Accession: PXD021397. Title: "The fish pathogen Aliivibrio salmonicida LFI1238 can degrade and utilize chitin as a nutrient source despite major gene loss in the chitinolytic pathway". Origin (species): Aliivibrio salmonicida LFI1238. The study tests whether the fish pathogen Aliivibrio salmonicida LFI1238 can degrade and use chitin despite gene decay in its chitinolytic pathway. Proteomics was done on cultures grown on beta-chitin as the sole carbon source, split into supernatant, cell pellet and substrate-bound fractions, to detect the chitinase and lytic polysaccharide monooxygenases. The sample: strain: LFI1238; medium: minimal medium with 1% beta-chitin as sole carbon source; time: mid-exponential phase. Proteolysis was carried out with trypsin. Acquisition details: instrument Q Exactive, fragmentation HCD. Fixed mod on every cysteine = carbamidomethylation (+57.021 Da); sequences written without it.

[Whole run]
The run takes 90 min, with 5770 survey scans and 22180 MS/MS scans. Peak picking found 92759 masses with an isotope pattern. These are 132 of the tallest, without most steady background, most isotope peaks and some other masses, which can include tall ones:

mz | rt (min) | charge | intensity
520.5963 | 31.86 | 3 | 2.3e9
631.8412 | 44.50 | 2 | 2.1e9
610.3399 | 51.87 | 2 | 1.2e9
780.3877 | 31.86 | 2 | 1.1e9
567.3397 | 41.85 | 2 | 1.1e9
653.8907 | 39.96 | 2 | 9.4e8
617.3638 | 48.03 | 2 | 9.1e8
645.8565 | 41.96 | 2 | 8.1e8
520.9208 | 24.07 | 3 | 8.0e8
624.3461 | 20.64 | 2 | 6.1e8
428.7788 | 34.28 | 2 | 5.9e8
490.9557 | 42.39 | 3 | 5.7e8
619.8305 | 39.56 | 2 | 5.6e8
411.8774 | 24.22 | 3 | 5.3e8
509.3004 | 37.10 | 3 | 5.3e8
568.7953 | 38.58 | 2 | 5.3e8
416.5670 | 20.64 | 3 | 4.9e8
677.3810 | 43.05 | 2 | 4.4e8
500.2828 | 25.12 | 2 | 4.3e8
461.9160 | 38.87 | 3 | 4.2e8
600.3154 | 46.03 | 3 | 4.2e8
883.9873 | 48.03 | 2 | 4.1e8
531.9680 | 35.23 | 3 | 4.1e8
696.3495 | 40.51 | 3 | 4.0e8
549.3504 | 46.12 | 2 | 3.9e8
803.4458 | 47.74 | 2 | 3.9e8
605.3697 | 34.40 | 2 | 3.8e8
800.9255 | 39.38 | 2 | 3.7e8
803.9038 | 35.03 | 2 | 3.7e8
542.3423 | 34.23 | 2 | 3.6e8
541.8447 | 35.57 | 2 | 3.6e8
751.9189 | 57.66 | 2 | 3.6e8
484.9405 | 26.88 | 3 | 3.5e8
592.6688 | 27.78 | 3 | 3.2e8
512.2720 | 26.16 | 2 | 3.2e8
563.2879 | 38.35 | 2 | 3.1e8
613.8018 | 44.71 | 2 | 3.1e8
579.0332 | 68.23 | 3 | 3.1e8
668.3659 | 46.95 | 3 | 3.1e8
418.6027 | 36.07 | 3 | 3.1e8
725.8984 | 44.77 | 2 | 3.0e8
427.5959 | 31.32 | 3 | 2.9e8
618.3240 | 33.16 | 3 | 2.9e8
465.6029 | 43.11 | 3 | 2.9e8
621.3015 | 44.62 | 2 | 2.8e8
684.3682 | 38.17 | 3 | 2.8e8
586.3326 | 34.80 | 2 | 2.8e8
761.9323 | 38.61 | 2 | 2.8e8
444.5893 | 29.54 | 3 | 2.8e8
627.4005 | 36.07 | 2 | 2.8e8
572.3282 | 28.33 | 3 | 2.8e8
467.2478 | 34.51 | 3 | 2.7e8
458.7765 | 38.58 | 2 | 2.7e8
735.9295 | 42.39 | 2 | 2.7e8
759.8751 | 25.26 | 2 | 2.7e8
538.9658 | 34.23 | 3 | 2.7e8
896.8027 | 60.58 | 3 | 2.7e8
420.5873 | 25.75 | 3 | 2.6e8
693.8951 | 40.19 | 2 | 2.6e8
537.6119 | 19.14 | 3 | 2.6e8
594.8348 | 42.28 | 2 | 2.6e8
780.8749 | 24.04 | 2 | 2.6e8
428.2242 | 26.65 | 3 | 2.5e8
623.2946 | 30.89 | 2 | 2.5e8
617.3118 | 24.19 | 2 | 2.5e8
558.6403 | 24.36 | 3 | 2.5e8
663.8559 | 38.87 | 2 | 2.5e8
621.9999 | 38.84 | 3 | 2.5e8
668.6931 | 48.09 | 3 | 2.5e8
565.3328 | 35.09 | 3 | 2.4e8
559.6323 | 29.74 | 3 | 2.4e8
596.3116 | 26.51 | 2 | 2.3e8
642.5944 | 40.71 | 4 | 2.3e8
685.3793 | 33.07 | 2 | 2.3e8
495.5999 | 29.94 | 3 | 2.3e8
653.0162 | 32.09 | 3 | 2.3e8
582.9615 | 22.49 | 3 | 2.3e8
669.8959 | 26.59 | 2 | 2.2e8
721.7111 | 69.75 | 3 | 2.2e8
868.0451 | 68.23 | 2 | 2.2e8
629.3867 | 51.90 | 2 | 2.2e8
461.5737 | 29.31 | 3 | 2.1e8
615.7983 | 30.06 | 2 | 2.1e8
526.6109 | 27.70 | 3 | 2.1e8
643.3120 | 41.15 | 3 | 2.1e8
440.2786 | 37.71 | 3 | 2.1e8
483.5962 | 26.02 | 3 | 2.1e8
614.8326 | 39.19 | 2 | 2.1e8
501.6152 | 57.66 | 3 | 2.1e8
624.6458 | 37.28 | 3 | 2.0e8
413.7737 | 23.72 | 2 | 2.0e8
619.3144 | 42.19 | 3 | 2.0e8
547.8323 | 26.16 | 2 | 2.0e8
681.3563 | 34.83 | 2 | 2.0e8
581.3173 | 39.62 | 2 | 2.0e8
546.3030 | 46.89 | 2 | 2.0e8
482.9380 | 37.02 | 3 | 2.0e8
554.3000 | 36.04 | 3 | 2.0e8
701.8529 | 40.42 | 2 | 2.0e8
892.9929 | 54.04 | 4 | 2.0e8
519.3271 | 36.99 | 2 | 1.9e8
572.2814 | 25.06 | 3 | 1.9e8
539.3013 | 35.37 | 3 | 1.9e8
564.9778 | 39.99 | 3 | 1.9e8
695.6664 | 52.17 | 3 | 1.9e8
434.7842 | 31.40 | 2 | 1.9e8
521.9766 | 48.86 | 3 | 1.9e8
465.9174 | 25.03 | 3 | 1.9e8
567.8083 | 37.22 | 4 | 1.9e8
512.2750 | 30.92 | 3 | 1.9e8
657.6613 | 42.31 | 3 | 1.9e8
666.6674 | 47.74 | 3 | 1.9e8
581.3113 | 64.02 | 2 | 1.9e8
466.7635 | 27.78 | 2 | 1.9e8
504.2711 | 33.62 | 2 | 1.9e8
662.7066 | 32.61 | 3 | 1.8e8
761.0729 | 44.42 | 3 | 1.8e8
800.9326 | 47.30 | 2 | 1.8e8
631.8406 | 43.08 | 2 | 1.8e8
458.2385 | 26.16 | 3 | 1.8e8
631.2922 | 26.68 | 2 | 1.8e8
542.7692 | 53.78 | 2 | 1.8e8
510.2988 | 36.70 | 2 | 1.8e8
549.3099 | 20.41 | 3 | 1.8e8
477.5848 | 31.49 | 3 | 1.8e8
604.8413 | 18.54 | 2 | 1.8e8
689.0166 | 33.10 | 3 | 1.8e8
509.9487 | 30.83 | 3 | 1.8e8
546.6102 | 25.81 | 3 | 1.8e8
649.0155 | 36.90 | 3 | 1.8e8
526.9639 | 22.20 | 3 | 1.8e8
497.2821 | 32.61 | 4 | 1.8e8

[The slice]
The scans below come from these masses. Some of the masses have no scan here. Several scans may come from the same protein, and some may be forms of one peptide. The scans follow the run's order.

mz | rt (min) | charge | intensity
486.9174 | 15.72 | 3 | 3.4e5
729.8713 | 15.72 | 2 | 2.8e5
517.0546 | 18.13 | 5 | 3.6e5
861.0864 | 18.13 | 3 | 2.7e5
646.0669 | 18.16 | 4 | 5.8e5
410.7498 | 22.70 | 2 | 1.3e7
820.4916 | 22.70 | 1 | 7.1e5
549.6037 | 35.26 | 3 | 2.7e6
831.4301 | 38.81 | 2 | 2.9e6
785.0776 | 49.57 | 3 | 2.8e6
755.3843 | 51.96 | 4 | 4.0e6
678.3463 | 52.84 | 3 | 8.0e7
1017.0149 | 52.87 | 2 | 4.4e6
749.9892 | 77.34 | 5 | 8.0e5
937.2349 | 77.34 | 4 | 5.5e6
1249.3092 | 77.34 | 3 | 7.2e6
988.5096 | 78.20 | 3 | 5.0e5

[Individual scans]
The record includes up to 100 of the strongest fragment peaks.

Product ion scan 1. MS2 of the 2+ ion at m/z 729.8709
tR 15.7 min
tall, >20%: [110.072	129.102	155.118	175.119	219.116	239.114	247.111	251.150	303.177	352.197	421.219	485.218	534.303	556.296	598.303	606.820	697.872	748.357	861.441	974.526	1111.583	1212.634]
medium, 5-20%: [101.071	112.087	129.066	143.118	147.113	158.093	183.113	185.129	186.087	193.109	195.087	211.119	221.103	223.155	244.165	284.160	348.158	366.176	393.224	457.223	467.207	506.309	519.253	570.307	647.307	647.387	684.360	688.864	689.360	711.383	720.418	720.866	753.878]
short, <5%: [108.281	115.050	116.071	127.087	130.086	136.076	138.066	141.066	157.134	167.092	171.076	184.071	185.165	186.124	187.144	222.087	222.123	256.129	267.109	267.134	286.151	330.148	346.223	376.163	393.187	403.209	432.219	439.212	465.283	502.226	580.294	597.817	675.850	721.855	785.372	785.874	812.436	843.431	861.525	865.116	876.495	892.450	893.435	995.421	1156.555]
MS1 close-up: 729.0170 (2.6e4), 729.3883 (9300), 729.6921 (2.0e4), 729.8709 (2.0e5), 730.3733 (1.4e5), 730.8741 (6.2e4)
ID: M(ox)VTHLLTQSEQR (confidence 99%)
Protein: Exported protein (VSAL_I2387, B6EJU0)
Peak labels:
| m/z | ion |
|---|---|
| 175.12 | y1 |
| 303.18 | y2 |
| 432.22 | y3 |
| 519.25 | y4 |
| 647.31 | y5 |
| 748.36 | y6 |
| 861.44 | y7 |
| 974.53 | y8 |
| 1111.58 | y9 |
| 556.30 | y9²⁺ |
| 1212.63 | y10 |
| 606.82 | y10²⁺ |
| 247.11 | b2 |
| 348.16 | b3 |
| 485.22 | b4 |
| 598.30 | b5 |
| 711.38 | b6 |
| 812.44 | b7 |
| 1156.56 | b10 |
| 158.09 | y1-NH3 |
| 286.15 | y2-NH3 |
| 502.23 | y4-NH3 |
| 843.43 | y7-H2O |
| 597.82 | y10-H2O²⁺ |
| 183.11 | b2-CH4SO |
| 284.16 | b3-CH4SO |
| 330.15 | b3-H2O |
| 421.22 | b4-CH4SO |
| 467.21 | b4-H2O |
| 534.30 | b5-CH4SO |
| 580.29 | b5-H2O |
| 647.39 | b6-CH4SO |
| 876.50 | b8-CH4SO |
| 219.12 | a2 |
| 457.22 | a4 |
| 570.31 | a5 |
| 697.87 | parent-CH4SO²⁺ |
| 720.87 | parent-H2O²⁺ |
| 211.12 | int(TH-CO) |
| 221.10 | int(TH-H2O) |
| 223.16 | int(HL-CO) |
| 239.11 | int(TH) |
| 251.15 | int(HL) |
| 352.20 | int(THL) |
| 465.28 | int(THLL) |
| 101.07 | Q immonium |
| 110.07 | H immonium |
| 112.09 | R-NH3 immonium |

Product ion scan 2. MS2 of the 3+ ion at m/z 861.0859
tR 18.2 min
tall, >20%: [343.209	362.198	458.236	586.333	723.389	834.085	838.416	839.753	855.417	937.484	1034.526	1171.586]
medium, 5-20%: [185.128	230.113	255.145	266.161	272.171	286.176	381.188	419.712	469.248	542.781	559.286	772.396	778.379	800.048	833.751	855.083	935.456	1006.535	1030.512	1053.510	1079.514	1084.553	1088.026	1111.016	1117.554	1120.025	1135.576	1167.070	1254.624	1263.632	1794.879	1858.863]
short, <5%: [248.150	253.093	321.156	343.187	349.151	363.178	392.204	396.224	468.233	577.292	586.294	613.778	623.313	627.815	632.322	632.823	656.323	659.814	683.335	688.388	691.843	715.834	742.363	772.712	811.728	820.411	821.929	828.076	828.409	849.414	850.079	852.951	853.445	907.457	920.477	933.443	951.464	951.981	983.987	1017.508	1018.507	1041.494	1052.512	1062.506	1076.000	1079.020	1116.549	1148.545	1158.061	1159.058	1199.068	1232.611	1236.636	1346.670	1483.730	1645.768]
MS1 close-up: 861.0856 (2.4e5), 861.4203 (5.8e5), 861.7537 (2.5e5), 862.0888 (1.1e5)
ID: ALTQSDRYVTQM(ox)SFVDHKDAPR (confidence 99%)
Protein: Exported protein (VSAL_I2387, B6EJU0)
Peak labels:
| m/z | ion |
|---|---|
| 272.17 | y2 |
| 343.21 | y3 |
| 458.24 | y4 |
| 586.33 | y5 |
| 723.39 | y6 |
| 362.20 | y6²⁺ |
| 838.42 | y7 |
| 419.71 | y7²⁺ |
| 937.48 | y8 |
| 469.25 | y8²⁺ |
| 1084.55 | y9 |
| 542.78 | y9²⁺ |
| 1171.59 | y10 |
| 586.29 | y10²⁺ |
| 659.81 | y11²⁺ |
| 1148.55 | y19²⁺ |
| 1199.07 | y20²⁺ |
| 185.13 | b2 |
| 286.18 | b3 |
| 772.40 | b7 |
| 935.46 | b8 |
| 468.23 | b8²⁺ |
| 1034.53 | b9 |
| 1135.58 | b10 |
| 1263.63 | b11 |
| 632.32 | b11²⁺ |
| 1858.86 | b16 |
| 1062.51 | b18²⁺ |
| 1120.03 | b19²⁺ |
| 255.15 | y2-NH3 |
| 820.41 | y7-H2O |
| 577.29 | y10-H2O²⁺ |
| 1254.62 | y11-CH4SO |
| 627.82 | y11-CH4SO²⁺ |
| 1483.73 | y13-CH4SO |
| 1076.00 | y18-NH3²⁺ |
| 1116.55 | y19-CH4SO²⁺ |
| 1167.07 | y20-CH4SO²⁺ |
| 396.22 | b4-H2O |
| 1017.51 | b9-NH3 |
| 1117.55 | b10-H2O |
| 559.29 | b10-H2O²⁺ |
| 623.31 | b11-H2O²⁺ |
| 1346.67 | b12-CH4SO |
| 1053.51 | b18-H2O²⁺ |
| 1111.02 | b19-H2O²⁺ |
| 907.46 | a8 |
| 1006.54 | a9 |
| 839.75 | parent-CH4SO³⁺ |
| 855.08 | parent-H2O³⁺ |
| 855.42 | parent-NH3³⁺ |
| 230.11 | int(TQ) |
| 253.09 | int(DH) |
| 266.16 | int(HK) |
| 381.19 | int(DHK) |
| 632.82 | b11²⁺ iso1 |

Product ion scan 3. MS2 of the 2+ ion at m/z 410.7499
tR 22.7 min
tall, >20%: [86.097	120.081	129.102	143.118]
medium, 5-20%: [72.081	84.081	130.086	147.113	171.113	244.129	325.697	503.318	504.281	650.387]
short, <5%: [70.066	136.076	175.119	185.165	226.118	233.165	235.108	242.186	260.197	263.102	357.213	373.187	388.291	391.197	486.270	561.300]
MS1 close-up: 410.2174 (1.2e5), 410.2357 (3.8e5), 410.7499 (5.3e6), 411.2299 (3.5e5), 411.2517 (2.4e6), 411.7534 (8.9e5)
ID: GLFDKIK (confidence 99%)
Protein: PTS system glucose-specific EIIA component (crr, B6EJR2)
Peak labels:
| m/z | ion |
|---|---|
| 147.11 | y1 |
| 260.20 | y2 |
| 388.29 | y3 |
| 503.32 | y4 |
| 650.39 | y5 |
| 325.70 | y5²⁺ |
| 171.11 | b2 |
| 561.30 | b5 |
| 129.10 | y1-H2O |
| 130.09 | y1-NH3 |
| 242.19 | y2-H2O |
| 143.12 | a2 |
| 235.11 | int(FD-CO) |
| 244.13 | int(DK) |
| 263.10 | int(FD) |
| 357.21 | int(DKI) |
| 391.20 | int(FDK) |
| 504.28 | int(LFDK) |
| 84.08 | K-NH3 immonium |
| 86.10 | L/I immonium |
| 120.08 | F immonium |

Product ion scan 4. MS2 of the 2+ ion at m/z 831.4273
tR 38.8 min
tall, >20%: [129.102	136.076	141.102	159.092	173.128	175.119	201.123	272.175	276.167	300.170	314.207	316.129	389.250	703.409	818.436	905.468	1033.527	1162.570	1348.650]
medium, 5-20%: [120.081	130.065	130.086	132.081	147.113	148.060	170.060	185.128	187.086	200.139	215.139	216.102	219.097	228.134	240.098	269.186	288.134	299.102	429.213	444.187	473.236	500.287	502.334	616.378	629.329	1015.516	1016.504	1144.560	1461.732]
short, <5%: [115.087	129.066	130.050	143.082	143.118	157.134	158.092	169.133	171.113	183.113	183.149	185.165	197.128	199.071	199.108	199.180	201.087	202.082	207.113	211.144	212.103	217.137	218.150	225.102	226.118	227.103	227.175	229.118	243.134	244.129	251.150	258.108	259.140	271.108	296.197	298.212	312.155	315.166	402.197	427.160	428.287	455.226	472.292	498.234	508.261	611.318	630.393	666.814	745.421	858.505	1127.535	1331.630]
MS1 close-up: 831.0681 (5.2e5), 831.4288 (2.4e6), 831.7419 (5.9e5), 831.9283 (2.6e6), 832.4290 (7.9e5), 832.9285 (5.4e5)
ID: SIIWEQSDSNLITR (confidence 99%)
Protein: Exported protein (VSAL_I2387, B6EJU0)
Peak labels:
| m/z | ion |
|---|---|
| 175.12 | y1 |
| 276.17 | y2 |
| 389.25 | y3 |
| 502.33 | y4 |
| 616.38 | y5 |
| 703.41 | y6 |
| 818.44 | y7 |
| 905.47 | y8 |
| 1033.53 | y9 |
| 1162.57 | y10 |
| 1348.65 | y11 |
| 1461.73 | y12 |
| 201.12 | b2 |
| 314.21 | b3 |
| 500.29 | b4 |
| 629.33 | b5 |
| 158.09 | y1-NH3 |
| 259.14 | y2-NH3 |
| 1015.52 | y9-H2O |
| 1016.50 | y9-NH3 |
| 508.26 | y9-H2O²⁺ |
| 1144.56 | y10-H2O |
| 1331.63 | y11-NH3 |
| 183.11 | b2-H2O |
| 296.20 | b3-H2O |
| 611.32 | b5-H2O |
| 173.13 | a2 |
| 472.29 | a4 |
| 197.13 | int(IT-H2O) |
| 199.18 | int(II-CO) |
| 200.14 | int(NL-CO) |
| 202.08 | int(SN) |
| 215.14 | int(IT) |
| 227.18 | int(II) |
| 228.13 | int(NL) |
| 240.10 | int(EQ-H2O) |
| 258.11 | int(EQ) |
| 272.18 | int(IW-CO) |
| 288.13 | int(WE-CO) |
| 300.17 | int(IW) |
| 315.17 | int(SNL) |
| 316.13 | int(WE) |
| 429.21 | int(IWE) |
| 444.19 | int(WEQ) |
| 159.09 | W immonium |

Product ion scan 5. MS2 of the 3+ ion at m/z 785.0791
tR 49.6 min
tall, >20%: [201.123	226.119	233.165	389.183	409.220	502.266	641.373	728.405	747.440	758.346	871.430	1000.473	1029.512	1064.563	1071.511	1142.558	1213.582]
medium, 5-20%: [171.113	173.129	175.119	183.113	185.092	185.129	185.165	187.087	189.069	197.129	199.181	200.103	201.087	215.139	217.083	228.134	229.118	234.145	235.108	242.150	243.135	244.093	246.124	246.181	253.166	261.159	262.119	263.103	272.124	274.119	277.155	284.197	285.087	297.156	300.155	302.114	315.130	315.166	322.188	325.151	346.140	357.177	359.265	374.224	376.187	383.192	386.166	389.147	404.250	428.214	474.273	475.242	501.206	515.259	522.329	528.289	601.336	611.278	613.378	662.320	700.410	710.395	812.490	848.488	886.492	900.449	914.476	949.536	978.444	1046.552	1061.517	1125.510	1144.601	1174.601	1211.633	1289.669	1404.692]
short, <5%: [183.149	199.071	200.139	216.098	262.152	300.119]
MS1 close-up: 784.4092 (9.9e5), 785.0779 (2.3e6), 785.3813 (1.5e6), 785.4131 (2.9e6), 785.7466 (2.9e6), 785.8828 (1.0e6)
ID: IRGNSLSWDLFDTTPQYLVK (confidence 99%)
Protein: Exported protein (VSAL_I2387, B6EJU0)
Peak labels:
| m/z | ion |
|---|---|
| 246.18 | y2 |
| 359.27 | y3 |
| 522.33 | y4 |
| 747.44 | y6 |
| 374.22 | y6²⁺ |
| 848.49 | y7 |
| 949.54 | y8 |
| 1064.56 | y9 |
| 1211.63 | y10 |
| 528.29 | b5 |
| 641.37 | b6 |
| 728.41 | b7 |
| 1029.51 | b9 |
| 515.26 | b9²⁺ |
| 1289.67 | b11 |
| 1404.69 | b12 |
| 1046.55 | y9-H2O |
| 253.17 | b2-NH3 |
| 710.40 | b7-H2O |
| 613.38 | a6 |
| 700.41 | a7 |
| 297.16 | int(NSL-H2O) |
| 300.16 | int(TTP) |
| 315.17 | int(NSL) |
| 376.19 | int(DLF) |
| 389.15 | int(SWD) |
| 389.18 | int(PQY) |
| 428.21 | int(TTPQ) |
| 502.27 | int(PQYL) |
| 601.34 | int(PQYLV) |

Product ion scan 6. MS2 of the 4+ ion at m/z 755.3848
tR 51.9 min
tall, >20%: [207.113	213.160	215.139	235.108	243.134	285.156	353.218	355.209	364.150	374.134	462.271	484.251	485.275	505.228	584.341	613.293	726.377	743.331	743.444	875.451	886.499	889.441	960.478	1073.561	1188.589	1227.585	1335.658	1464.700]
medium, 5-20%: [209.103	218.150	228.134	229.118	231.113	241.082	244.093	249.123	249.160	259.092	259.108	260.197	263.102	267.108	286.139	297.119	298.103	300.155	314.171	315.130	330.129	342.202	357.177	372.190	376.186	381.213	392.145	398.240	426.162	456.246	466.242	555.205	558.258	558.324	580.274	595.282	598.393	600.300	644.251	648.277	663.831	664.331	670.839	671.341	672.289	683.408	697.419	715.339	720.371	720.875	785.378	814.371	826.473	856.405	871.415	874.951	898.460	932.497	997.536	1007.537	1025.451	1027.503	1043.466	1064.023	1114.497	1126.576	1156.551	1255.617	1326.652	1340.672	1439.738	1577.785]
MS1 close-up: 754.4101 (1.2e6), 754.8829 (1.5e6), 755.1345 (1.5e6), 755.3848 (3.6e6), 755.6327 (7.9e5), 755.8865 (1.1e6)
ID: IAEEGQEVKAGDIVIEFDLAYLEEHAK as its M+2 isotope (confidence 98%)
Protein: PTS system glucose-specific EIIA component (crr, B6EJR2)
Peak labels:
| m/z | ion |
|---|---|
| 218.15 | y2 |
| 355.21 | y3 |
| 484.25 | y4 |
| 613.29 | y5 |
| 726.38 | y6 |
| 889.44 | y7 |
| 960.48 | y8 |
| 1073.56 | y9 |
| 1188.59 | y10 |
| 1335.66 | y11 |
| 1464.70 | y12 |
| 1577.79 | y13 |
| 314.17 | b3 |
| 856.41 | b8 |
| 1227.59 | b12 |
| 1340.67 | b13 |
| 670.84 | b13²⁺ |
| 1439.74 | b14 |
| 720.37 | b14²⁺ |
| 466.24 | y4-H2O |
| 595.28 | y5-H2O |
| 244.09 | int(AGD) |
| 286.14 | int(GDI) |
| 297.12 | int(EGQ-H2O) |
| 300.16 | int(DLA) |
| 315.13 | int(EGQ) |
| 330.13 | int(AEE) |
| 342.20 | int(VIE) |
| 357.18 | int(QEV) |
| 372.19 | int(KAGD) |
| 374.13 | int(EFD-H2O) |
| 376.19 | int(FDL) |
| 392.15 | int(EFD) |
| 485.28 | int(QEVK) |
| 505.23 | int(IEFD) |
| 671.34 | b13²⁺ iso1 |
| 720.88 | b14²⁺ iso1 |

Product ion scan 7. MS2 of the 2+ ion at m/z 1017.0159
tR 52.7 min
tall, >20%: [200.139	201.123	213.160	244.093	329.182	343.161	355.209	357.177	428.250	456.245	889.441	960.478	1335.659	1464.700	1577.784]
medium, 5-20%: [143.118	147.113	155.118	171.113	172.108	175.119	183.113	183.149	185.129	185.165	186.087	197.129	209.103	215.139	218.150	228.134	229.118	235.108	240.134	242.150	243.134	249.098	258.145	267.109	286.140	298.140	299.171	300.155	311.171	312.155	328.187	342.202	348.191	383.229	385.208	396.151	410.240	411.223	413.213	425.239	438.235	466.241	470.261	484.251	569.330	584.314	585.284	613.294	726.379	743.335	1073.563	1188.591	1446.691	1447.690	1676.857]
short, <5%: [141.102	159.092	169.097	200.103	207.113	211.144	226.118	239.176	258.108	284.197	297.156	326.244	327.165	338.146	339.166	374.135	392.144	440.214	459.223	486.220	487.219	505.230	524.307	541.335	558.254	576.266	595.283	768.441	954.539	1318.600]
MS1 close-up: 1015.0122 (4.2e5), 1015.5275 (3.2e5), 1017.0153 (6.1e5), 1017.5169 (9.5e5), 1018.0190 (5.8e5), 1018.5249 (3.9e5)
ID: AGDIVIEFDLAYLEEHAK (confidence 99%)
Protein: PTS system glucose-specific EIIA component (crr, B6EJR2)
Peak labels:
| m/z | ion |
|---|---|
| 147.11 | y1 |
| 218.15 | y2 |
| 355.21 | y3 |
| 484.25 | y4 |
| 613.29 | y5 |
| 726.38 | y6 |
| 889.44 | y7 |
| 1188.59 | y10 |
| 1335.66 | y11 |
| 1464.70 | y12 |
| 1577.78 | y13 |
| 1676.86 | y14 |
| 244.09 | b3 |
| 357.18 | b4 |
| 456.25 | b5 |
| 569.33 | b6 |
| 200.14 | y2-H2O |
| 201.12 | y2-NH3 |
| 466.24 | y4-H2O |
| 595.28 | y5-H2O |
| 1446.69 | y12-H2O |
| 339.17 | b4-H2O |
| 438.24 | b5-H2O |
| 329.18 | a4 |
| 428.25 | a5 |
| 541.34 | a6 |
| 185.13 | int(LA) |
| 185.17 | int(IV-CO) |
| 207.11 | int(AY-CO) |
| 209.10 | int(HA) |
| 213.16 | int(IV) |
| 215.14 | int(IE-CO) |
| 229.12 | int(DI) |
| 235.11 | int(AY) |
| 243.13 | int(IE) |
| 249.10 | int(EH-H2O) |
| 267.11 | int(EH) |
| 286.14 | int(GDI) |
| 300.16 | int(DLA) |
| 326.24 | int(IVI) |
| 328.19 | int(DIV) |
| 338.15 | int(EHA) |
| 342.20 | int(VIE) |
| 348.19 | int(LAY) |
| 374.14 | int(EFD-H2O) |
| 385.21 | int(GDIV) |
| 392.14 | int(EFD) |
| 396.15 | int(EEH) |
| 505.23 | int(IEFD) |
| 1447.69 | y12-H2O iso1 |

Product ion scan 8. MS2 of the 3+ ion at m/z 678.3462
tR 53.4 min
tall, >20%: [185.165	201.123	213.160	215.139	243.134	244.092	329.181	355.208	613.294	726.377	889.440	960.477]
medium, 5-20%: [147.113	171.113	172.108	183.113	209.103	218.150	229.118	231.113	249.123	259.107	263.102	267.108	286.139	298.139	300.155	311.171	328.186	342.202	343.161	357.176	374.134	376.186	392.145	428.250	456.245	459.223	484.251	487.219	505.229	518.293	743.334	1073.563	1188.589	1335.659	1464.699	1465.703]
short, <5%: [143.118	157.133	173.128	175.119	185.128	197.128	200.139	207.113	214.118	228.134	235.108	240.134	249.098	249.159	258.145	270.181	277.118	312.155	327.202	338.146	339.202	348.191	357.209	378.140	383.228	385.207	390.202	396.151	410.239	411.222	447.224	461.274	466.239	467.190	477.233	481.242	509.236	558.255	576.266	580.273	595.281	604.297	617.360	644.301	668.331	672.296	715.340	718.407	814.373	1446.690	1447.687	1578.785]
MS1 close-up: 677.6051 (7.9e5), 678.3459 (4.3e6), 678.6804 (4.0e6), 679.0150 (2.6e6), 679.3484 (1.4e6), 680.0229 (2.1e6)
Same neutral mass as scan 7, at another charge. Shared peaks include that scan's y3, y4, y5, y6, y7, y10, y11 and y12.
ID: AGDIVIEFDLAYLEEHAK (confidence 99%)
Protein: PTS system glucose-specific EIIA component (crr, B6EJR2)
Peak labels:
| m/z | ion |
|---|---|
| 147.11 | y1 |
| 218.15 | y2 |
| 355.21 | y3 |
| 484.25 | y4 |
| 613.29 | y5 |
| 726.38 | y6 |
| 889.44 | y7 |
| 1188.59 | y10 |
| 1335.66 | y11 |
| 668.33 | y11²⁺ |
| 1464.70 | y12 |
| 244.09 | b3 |
| 357.18 | b4 |
| 456.25 | b5 |
| 200.14 | y2-H2O |
| 201.12 | y2-NH3 |
| 466.24 | y4-H2O |
| 595.28 | y5-H2O |
| 1446.69 | y12-H2O |
| 329.18 | a4 |
| 428.25 | a5 |
| 157.13 | int(LA-CO) |
| 185.13 | int(LA) |
| 185.17 | int(IV-CO) |
| 207.11 | int(AY-CO) |
| 209.10 | int(HA) |
| 213.16 | int(IV) |
| 215.14 | int(IE-CO) |
| 229.12 | int(DI) |
| 235.11 | int(AY) |
| 243.13 | int(IE) |
| 249.10 | int(EH-H2O) |
| 249.12 | int(EF-CO) |
| 259.11 | int(EF-H2O) |
| 263.10 | int(FD) |
| 267.11 | int(EH) |
| 277.12 | int(EF) |
| 286.14 | int(GDI) |
| 300.16 | int(DLA) |
| 328.19 | int(DIV) |
| 338.15 | int(EHA) |
| 342.20 | int(VIE) |
| 348.19 | int(LAY) |
| 374.13 | int(EFD-H2O) |
| 376.19 | int(FDL) |
| 378.14 | int(EEH-H2O) |
| 385.21 | int(GDIV) |
| 390.20 | int(IEF) |
| 392.15 | int(EFD) |
| 396.15 | int(EEH) |
| 447.22 | int(FDLA) |
| 461.27 | int(LAYL) |
| 467.19 | int(EEHA) |
| 477.23 | int(AYLE) |
| 505.23 | int(IEFD) |
| 509.24 | int(LEEH) |
| 1447.69 | y12-H2O iso1 |
| 1465.70 | y12 iso1 |

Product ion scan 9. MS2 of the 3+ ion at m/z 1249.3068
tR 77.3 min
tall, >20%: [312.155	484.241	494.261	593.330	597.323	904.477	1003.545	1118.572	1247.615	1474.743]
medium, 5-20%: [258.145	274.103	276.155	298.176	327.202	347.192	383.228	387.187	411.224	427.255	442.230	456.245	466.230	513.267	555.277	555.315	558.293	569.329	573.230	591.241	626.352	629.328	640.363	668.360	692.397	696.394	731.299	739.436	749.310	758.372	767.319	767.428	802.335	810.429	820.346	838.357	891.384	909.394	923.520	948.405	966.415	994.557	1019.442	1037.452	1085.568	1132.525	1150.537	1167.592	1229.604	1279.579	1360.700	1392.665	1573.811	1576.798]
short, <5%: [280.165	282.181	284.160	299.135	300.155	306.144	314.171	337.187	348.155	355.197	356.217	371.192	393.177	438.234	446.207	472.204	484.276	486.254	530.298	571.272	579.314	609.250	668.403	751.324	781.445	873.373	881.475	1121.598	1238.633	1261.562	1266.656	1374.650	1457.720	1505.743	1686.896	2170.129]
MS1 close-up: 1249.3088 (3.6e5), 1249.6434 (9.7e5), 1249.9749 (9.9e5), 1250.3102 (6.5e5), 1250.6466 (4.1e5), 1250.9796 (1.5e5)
ID: SAFSSESAAAGAIEIIAPLSGEIVNIEDVPDVVFAEK (confidence 99%)
Protein: PTS system glucose-specific EIIA component (crr, B6EJR2)
Peak labels:
| m/z | ion |
|---|---|
| 276.16 | y2 |
| 347.19 | y3 |
| 494.26 | y4 |
| 593.33 | y5 |
| 692.40 | y6 |
| 904.48 | y8 |
| 1003.55 | y9 |
| 1118.57 | y10 |
| 1247.62 | y11 |
| 1360.70 | y12 |
| 1474.74 | y13 |
| 1573.81 | y14 |
| 1686.90 | y15 |
| 2170.13 | y20 |
| 1085.57 | y20²⁺ |
| 306.14 | b3 |
| 393.18 | b4 |
| 609.25 | b6 |
| 767.32 | b8 |
| 838.36 | b9 |
| 909.39 | b10 |
| 966.42 | b11 |
| 1037.45 | b12 |
| 1150.54 | b13 |
| 1279.58 | b14 |
| 1392.67 | b15 |
| 1505.74 | b16 |
| 1576.80 | b17 |
| 258.15 | y2-H2O |
| 1229.60 | y11-H2O |
| 1457.72 | y13-NH3 |
| 591.24 | b6-H2O |
| 749.31 | b8-H2O |
| 820.35 | b9-H2O |
| 891.38 | b10-H2O |
| 948.41 | b11-H2O |
| 1019.44 | b12-H2O |
| 1132.53 | b13-H2O |
| 1261.56 | b14-H2O |
| 1374.65 | b15-H2O |
| 274.10 | int(SGE) |
| 280.17 | int(PLS-H2O) |
| 282.18 | int(IAP) |
| 298.18 | int(PLS) |
| 300.16 | int(GEI) |
| 312.16 | int(DVP) |
| 314.17 | int(AIE) |
| 327.20 | int(IVN) |
| 348.16 | int(FAE) |
| 355.20 | int(PLSG) |
| 356.22 | int(IEI) |
| 371.19 | int(GAIE) |
| 387.19 | int(LSGE) |
| 411.22 | int(VPDV) |
| 427.26 | int(AIEI) |
| 456.25 | int(EIVN) |
| 472.20 | int(NIED) |
| 484.24 | int(PLSGE) |
| 558.29 | int(PDVVF) |
| 597.32 | int(PLSGEI) |
| 629.33 | int(PDVVFA) |

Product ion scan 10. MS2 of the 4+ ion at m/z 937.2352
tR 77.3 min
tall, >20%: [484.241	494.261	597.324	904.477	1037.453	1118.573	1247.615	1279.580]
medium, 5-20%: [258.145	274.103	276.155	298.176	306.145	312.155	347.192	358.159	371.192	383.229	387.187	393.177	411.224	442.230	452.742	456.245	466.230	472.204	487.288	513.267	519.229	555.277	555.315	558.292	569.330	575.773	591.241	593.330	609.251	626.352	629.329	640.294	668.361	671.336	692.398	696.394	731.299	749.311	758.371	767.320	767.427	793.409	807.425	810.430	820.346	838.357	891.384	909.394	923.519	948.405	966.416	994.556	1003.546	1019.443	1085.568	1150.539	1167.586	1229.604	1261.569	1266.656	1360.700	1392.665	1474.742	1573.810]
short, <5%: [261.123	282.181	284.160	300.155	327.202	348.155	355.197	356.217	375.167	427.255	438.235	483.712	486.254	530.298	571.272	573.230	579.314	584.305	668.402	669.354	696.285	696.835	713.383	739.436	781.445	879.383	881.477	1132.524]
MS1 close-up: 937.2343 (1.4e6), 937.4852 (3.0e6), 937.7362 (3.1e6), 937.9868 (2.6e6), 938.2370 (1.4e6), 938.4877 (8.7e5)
The same neutral mass as scan 9, in a different charge state and at about the same time. Shared peaks include that scan's y8, y9, y10, y11, y12, y13, y14 and y20²⁺.
ID: SAFSSESAAAGAIEIIAPLSGEIVNIEDVPDVVFAEK (confidence 99%)
Protein: PTS system glucose-specific EIIA component (crr, B6EJR2)
Peak labels:
| m/z | ion |
|---|---|
| 276.16 | y2 |
| 347.19 | y3 |
| 494.26 | y4 |
| 593.33 | y5 |
| 692.40 | y6 |
| 807.43 | y7 |
| 904.48 | y8 |
| 452.74 | y8²⁺ |
| 1003.55 | y9 |
| 1118.57 | y10 |
| 1247.62 | y11 |
| 1360.70 | y12 |
| 1474.74 | y13 |
| 1573.81 | y14 |
| 1085.57 | y20²⁺ |
| 306.15 | b3 |
| 393.18 | b4 |
| 609.25 | b6 |
| 696.29 | b7 |
| 767.32 | b8 |
| 838.36 | b9 |
| 909.39 | b10 |
| 966.42 | b11 |
| 1037.45 | b12 |
| 1150.54 | b13 |
| 1279.58 | b14 |
| 1392.67 | b15 |
| 258.15 | y2-H2O |
| 1229.60 | y11-H2O |
| 375.17 | b4-H2O |
| 591.24 | b6-H2O |
| 749.31 | b8-H2O |
| 820.35 | b9-H2O |
| 891.38 | b10-H2O |
| 948.41 | b11-H2O |
| 1019.44 | b12-H2O |
| 1132.52 | b13-H2O |
| 1261.57 | b14-H2O |
| 274.10 | int(SGE) |
| 282.18 | int(IAP) |
| 298.18 | int(PLS) |
| 300.16 | int(GEI) |
| 312.16 | int(DVP) |
| 327.20 | int(IVN) |
| 348.16 | int(FAE) |
| 355.20 | int(PLSG) |
| 356.22 | int(IEI) |
| 358.16 | int(IED) |
| 371.19 | int(GAIE) |
| 387.19 | int(LSGE) |
| 411.22 | int(VPDV) |
| 427.26 | int(AIEI) |
| 456.25 | int(EIVN) |
| 472.20 | int(NIED) |
| 484.24 | int(PLSGE) |
| 558.29 | int(PDVVF) |
| 597.32 | int(PLSGEI) |
| 629.33 | int(PDVVFA) |

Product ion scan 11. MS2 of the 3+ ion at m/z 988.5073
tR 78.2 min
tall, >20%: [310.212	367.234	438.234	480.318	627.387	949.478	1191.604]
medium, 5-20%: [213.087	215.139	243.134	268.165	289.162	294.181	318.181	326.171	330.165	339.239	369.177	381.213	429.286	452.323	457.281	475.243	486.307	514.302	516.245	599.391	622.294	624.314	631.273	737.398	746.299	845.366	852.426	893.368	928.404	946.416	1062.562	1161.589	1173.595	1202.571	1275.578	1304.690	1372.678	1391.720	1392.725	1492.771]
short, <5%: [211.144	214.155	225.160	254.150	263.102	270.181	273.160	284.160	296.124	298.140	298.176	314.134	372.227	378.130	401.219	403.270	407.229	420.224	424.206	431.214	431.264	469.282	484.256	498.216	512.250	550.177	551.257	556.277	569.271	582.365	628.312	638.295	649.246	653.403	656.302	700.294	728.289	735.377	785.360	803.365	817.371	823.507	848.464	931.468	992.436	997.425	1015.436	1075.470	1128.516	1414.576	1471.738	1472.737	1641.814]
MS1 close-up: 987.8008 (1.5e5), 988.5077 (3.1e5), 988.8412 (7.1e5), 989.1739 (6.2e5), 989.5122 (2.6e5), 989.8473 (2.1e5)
ID: GLPVLFPVGDFDDVTSIEIPDLWGSFK (confidence 99%)
Protein: Exported protein (VSAL_I2387, B6EJU0)
Peak labels:
| m/z | ion |
|---|---|
| 294.18 | y2 |
| 381.21 | y3 |
| 438.23 | y4 |
| 624.31 | y5 |
| 737.40 | y6 |
| 852.43 | y7 |
| 949.48 | y8 |
| 475.24 | y8²⁺ |
| 1062.56 | y9 |
| 1191.60 | y10 |
| 1304.69 | y11 |
| 1391.72 | y12 |
| 1492.77 | y13 |
| 268.17 | b3 |
| 367.23 | b4 |
| 480.32 | b5 |
| 627.39 | b6 |
| 823.51 | b8 |
| 1372.68 | b13 |
| 1471.74 | b14 |
| 420.22 | y4-H2O |
| 931.47 | y8-H2O |
| 1173.60 | y10-H2O |
| 1641.81 | b16-H2O |
| 339.24 | a4 |
| 452.32 | a5 |
| 599.39 | a6 |
| 211.14 | int(LP) |
| 213.09 | int(PD) |
| 215.14 | int(IE-CO) |
| 243.13 | int(IE) |
| 254.15 | int(PVG) |
| 263.10 | int(DF) |
| 310.21 | int(LPV) |
| 326.17 | int(IPD) |
| 330.17 | int(SIE) |
| 369.18 | int(PVGD) |
| 378.13 | int(DFD) |
| 401.22 | int(FPVG) |
| 431.21 | int(TSIE) |
| 457.28 | int(PVLF) |
| 512.25 | int(PDLW) |
| 516.25 | int(PVGDF) |
| 569.27 | int(PDLWG) |
| 631.27 | int(PVGDFD) |
| 653.40 | int(PVLFPV) |
| 656.30 | int(PDLWGS) |
| 1392.73 | y12 iso1 |
| 1472.74 | b14 iso1 |

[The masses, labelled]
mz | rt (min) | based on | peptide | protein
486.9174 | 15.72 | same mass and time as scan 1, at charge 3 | M(ox)VTHLLTQSEQR | Exported protein (B6EJU0)
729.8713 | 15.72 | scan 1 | M(ox)VTHLLTQSEQR | Exported protein (B6EJU0)
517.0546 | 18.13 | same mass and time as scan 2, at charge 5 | ALTQSDRYVTQM(ox)SFVDHKDAPR | Exported protein (B6EJU0)
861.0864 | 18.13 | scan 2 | ALTQSDRYVTQM(ox)SFVDHKDAPR | Exported protein (B6EJU0)
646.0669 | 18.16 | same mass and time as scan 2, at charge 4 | ALTQSDRYVTQM(ox)SFVDHKDAPR | Exported protein (B6EJU0)
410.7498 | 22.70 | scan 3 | GLFDKIK | crr
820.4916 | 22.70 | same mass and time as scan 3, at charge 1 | GLFDKIK | crr
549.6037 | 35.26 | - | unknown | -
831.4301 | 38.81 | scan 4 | SIIWEQSDSNLITR | Exported protein (B6EJU0)
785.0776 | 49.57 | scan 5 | IRGNSLSWDLFDTTPQYLVK | Exported protein (B6EJU0)
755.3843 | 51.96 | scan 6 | IAEEGQEVKAGDIVIEFDLAYLEEHAK as its M+2 isotope | crr
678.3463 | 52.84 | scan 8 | AGDIVIEFDLAYLEEHAK | crr
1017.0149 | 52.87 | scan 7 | AGDIVIEFDLAYLEEHAK | crr
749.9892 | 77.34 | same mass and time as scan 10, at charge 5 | SAFSSESAAAGAIEIIAPLSGEIVNIEDVPDVVFAEK | crr
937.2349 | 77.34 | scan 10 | SAFSSESAAAGAIEIIAPLSGEIVNIEDVPDVVFAEK | crr
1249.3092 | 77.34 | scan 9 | SAFSSESAAAGAIEIIAPLSGEIVNIEDVPDVVFAEK | crr
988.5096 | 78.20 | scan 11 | GLPVLFPVGDFDDVTSIEIPDLWGSFK | Exported protein (B6EJU0)

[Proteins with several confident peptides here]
- Scans 1, 2, 4, 5 and 11: 5 peptides of Exported protein (VSAL_I2387, B6EJU0). These scans cover residues 68-89, 99-110, 132-145, 154-180 and 200-219 of its 398 residues.
- Scans 3, 6, 7, 8, 9 and 10: 4 peptides of PTS system glucose-specific EIIA component (crr, B6EJR2). These scans cover residues 2-45 and 107-133 of its 169 residues.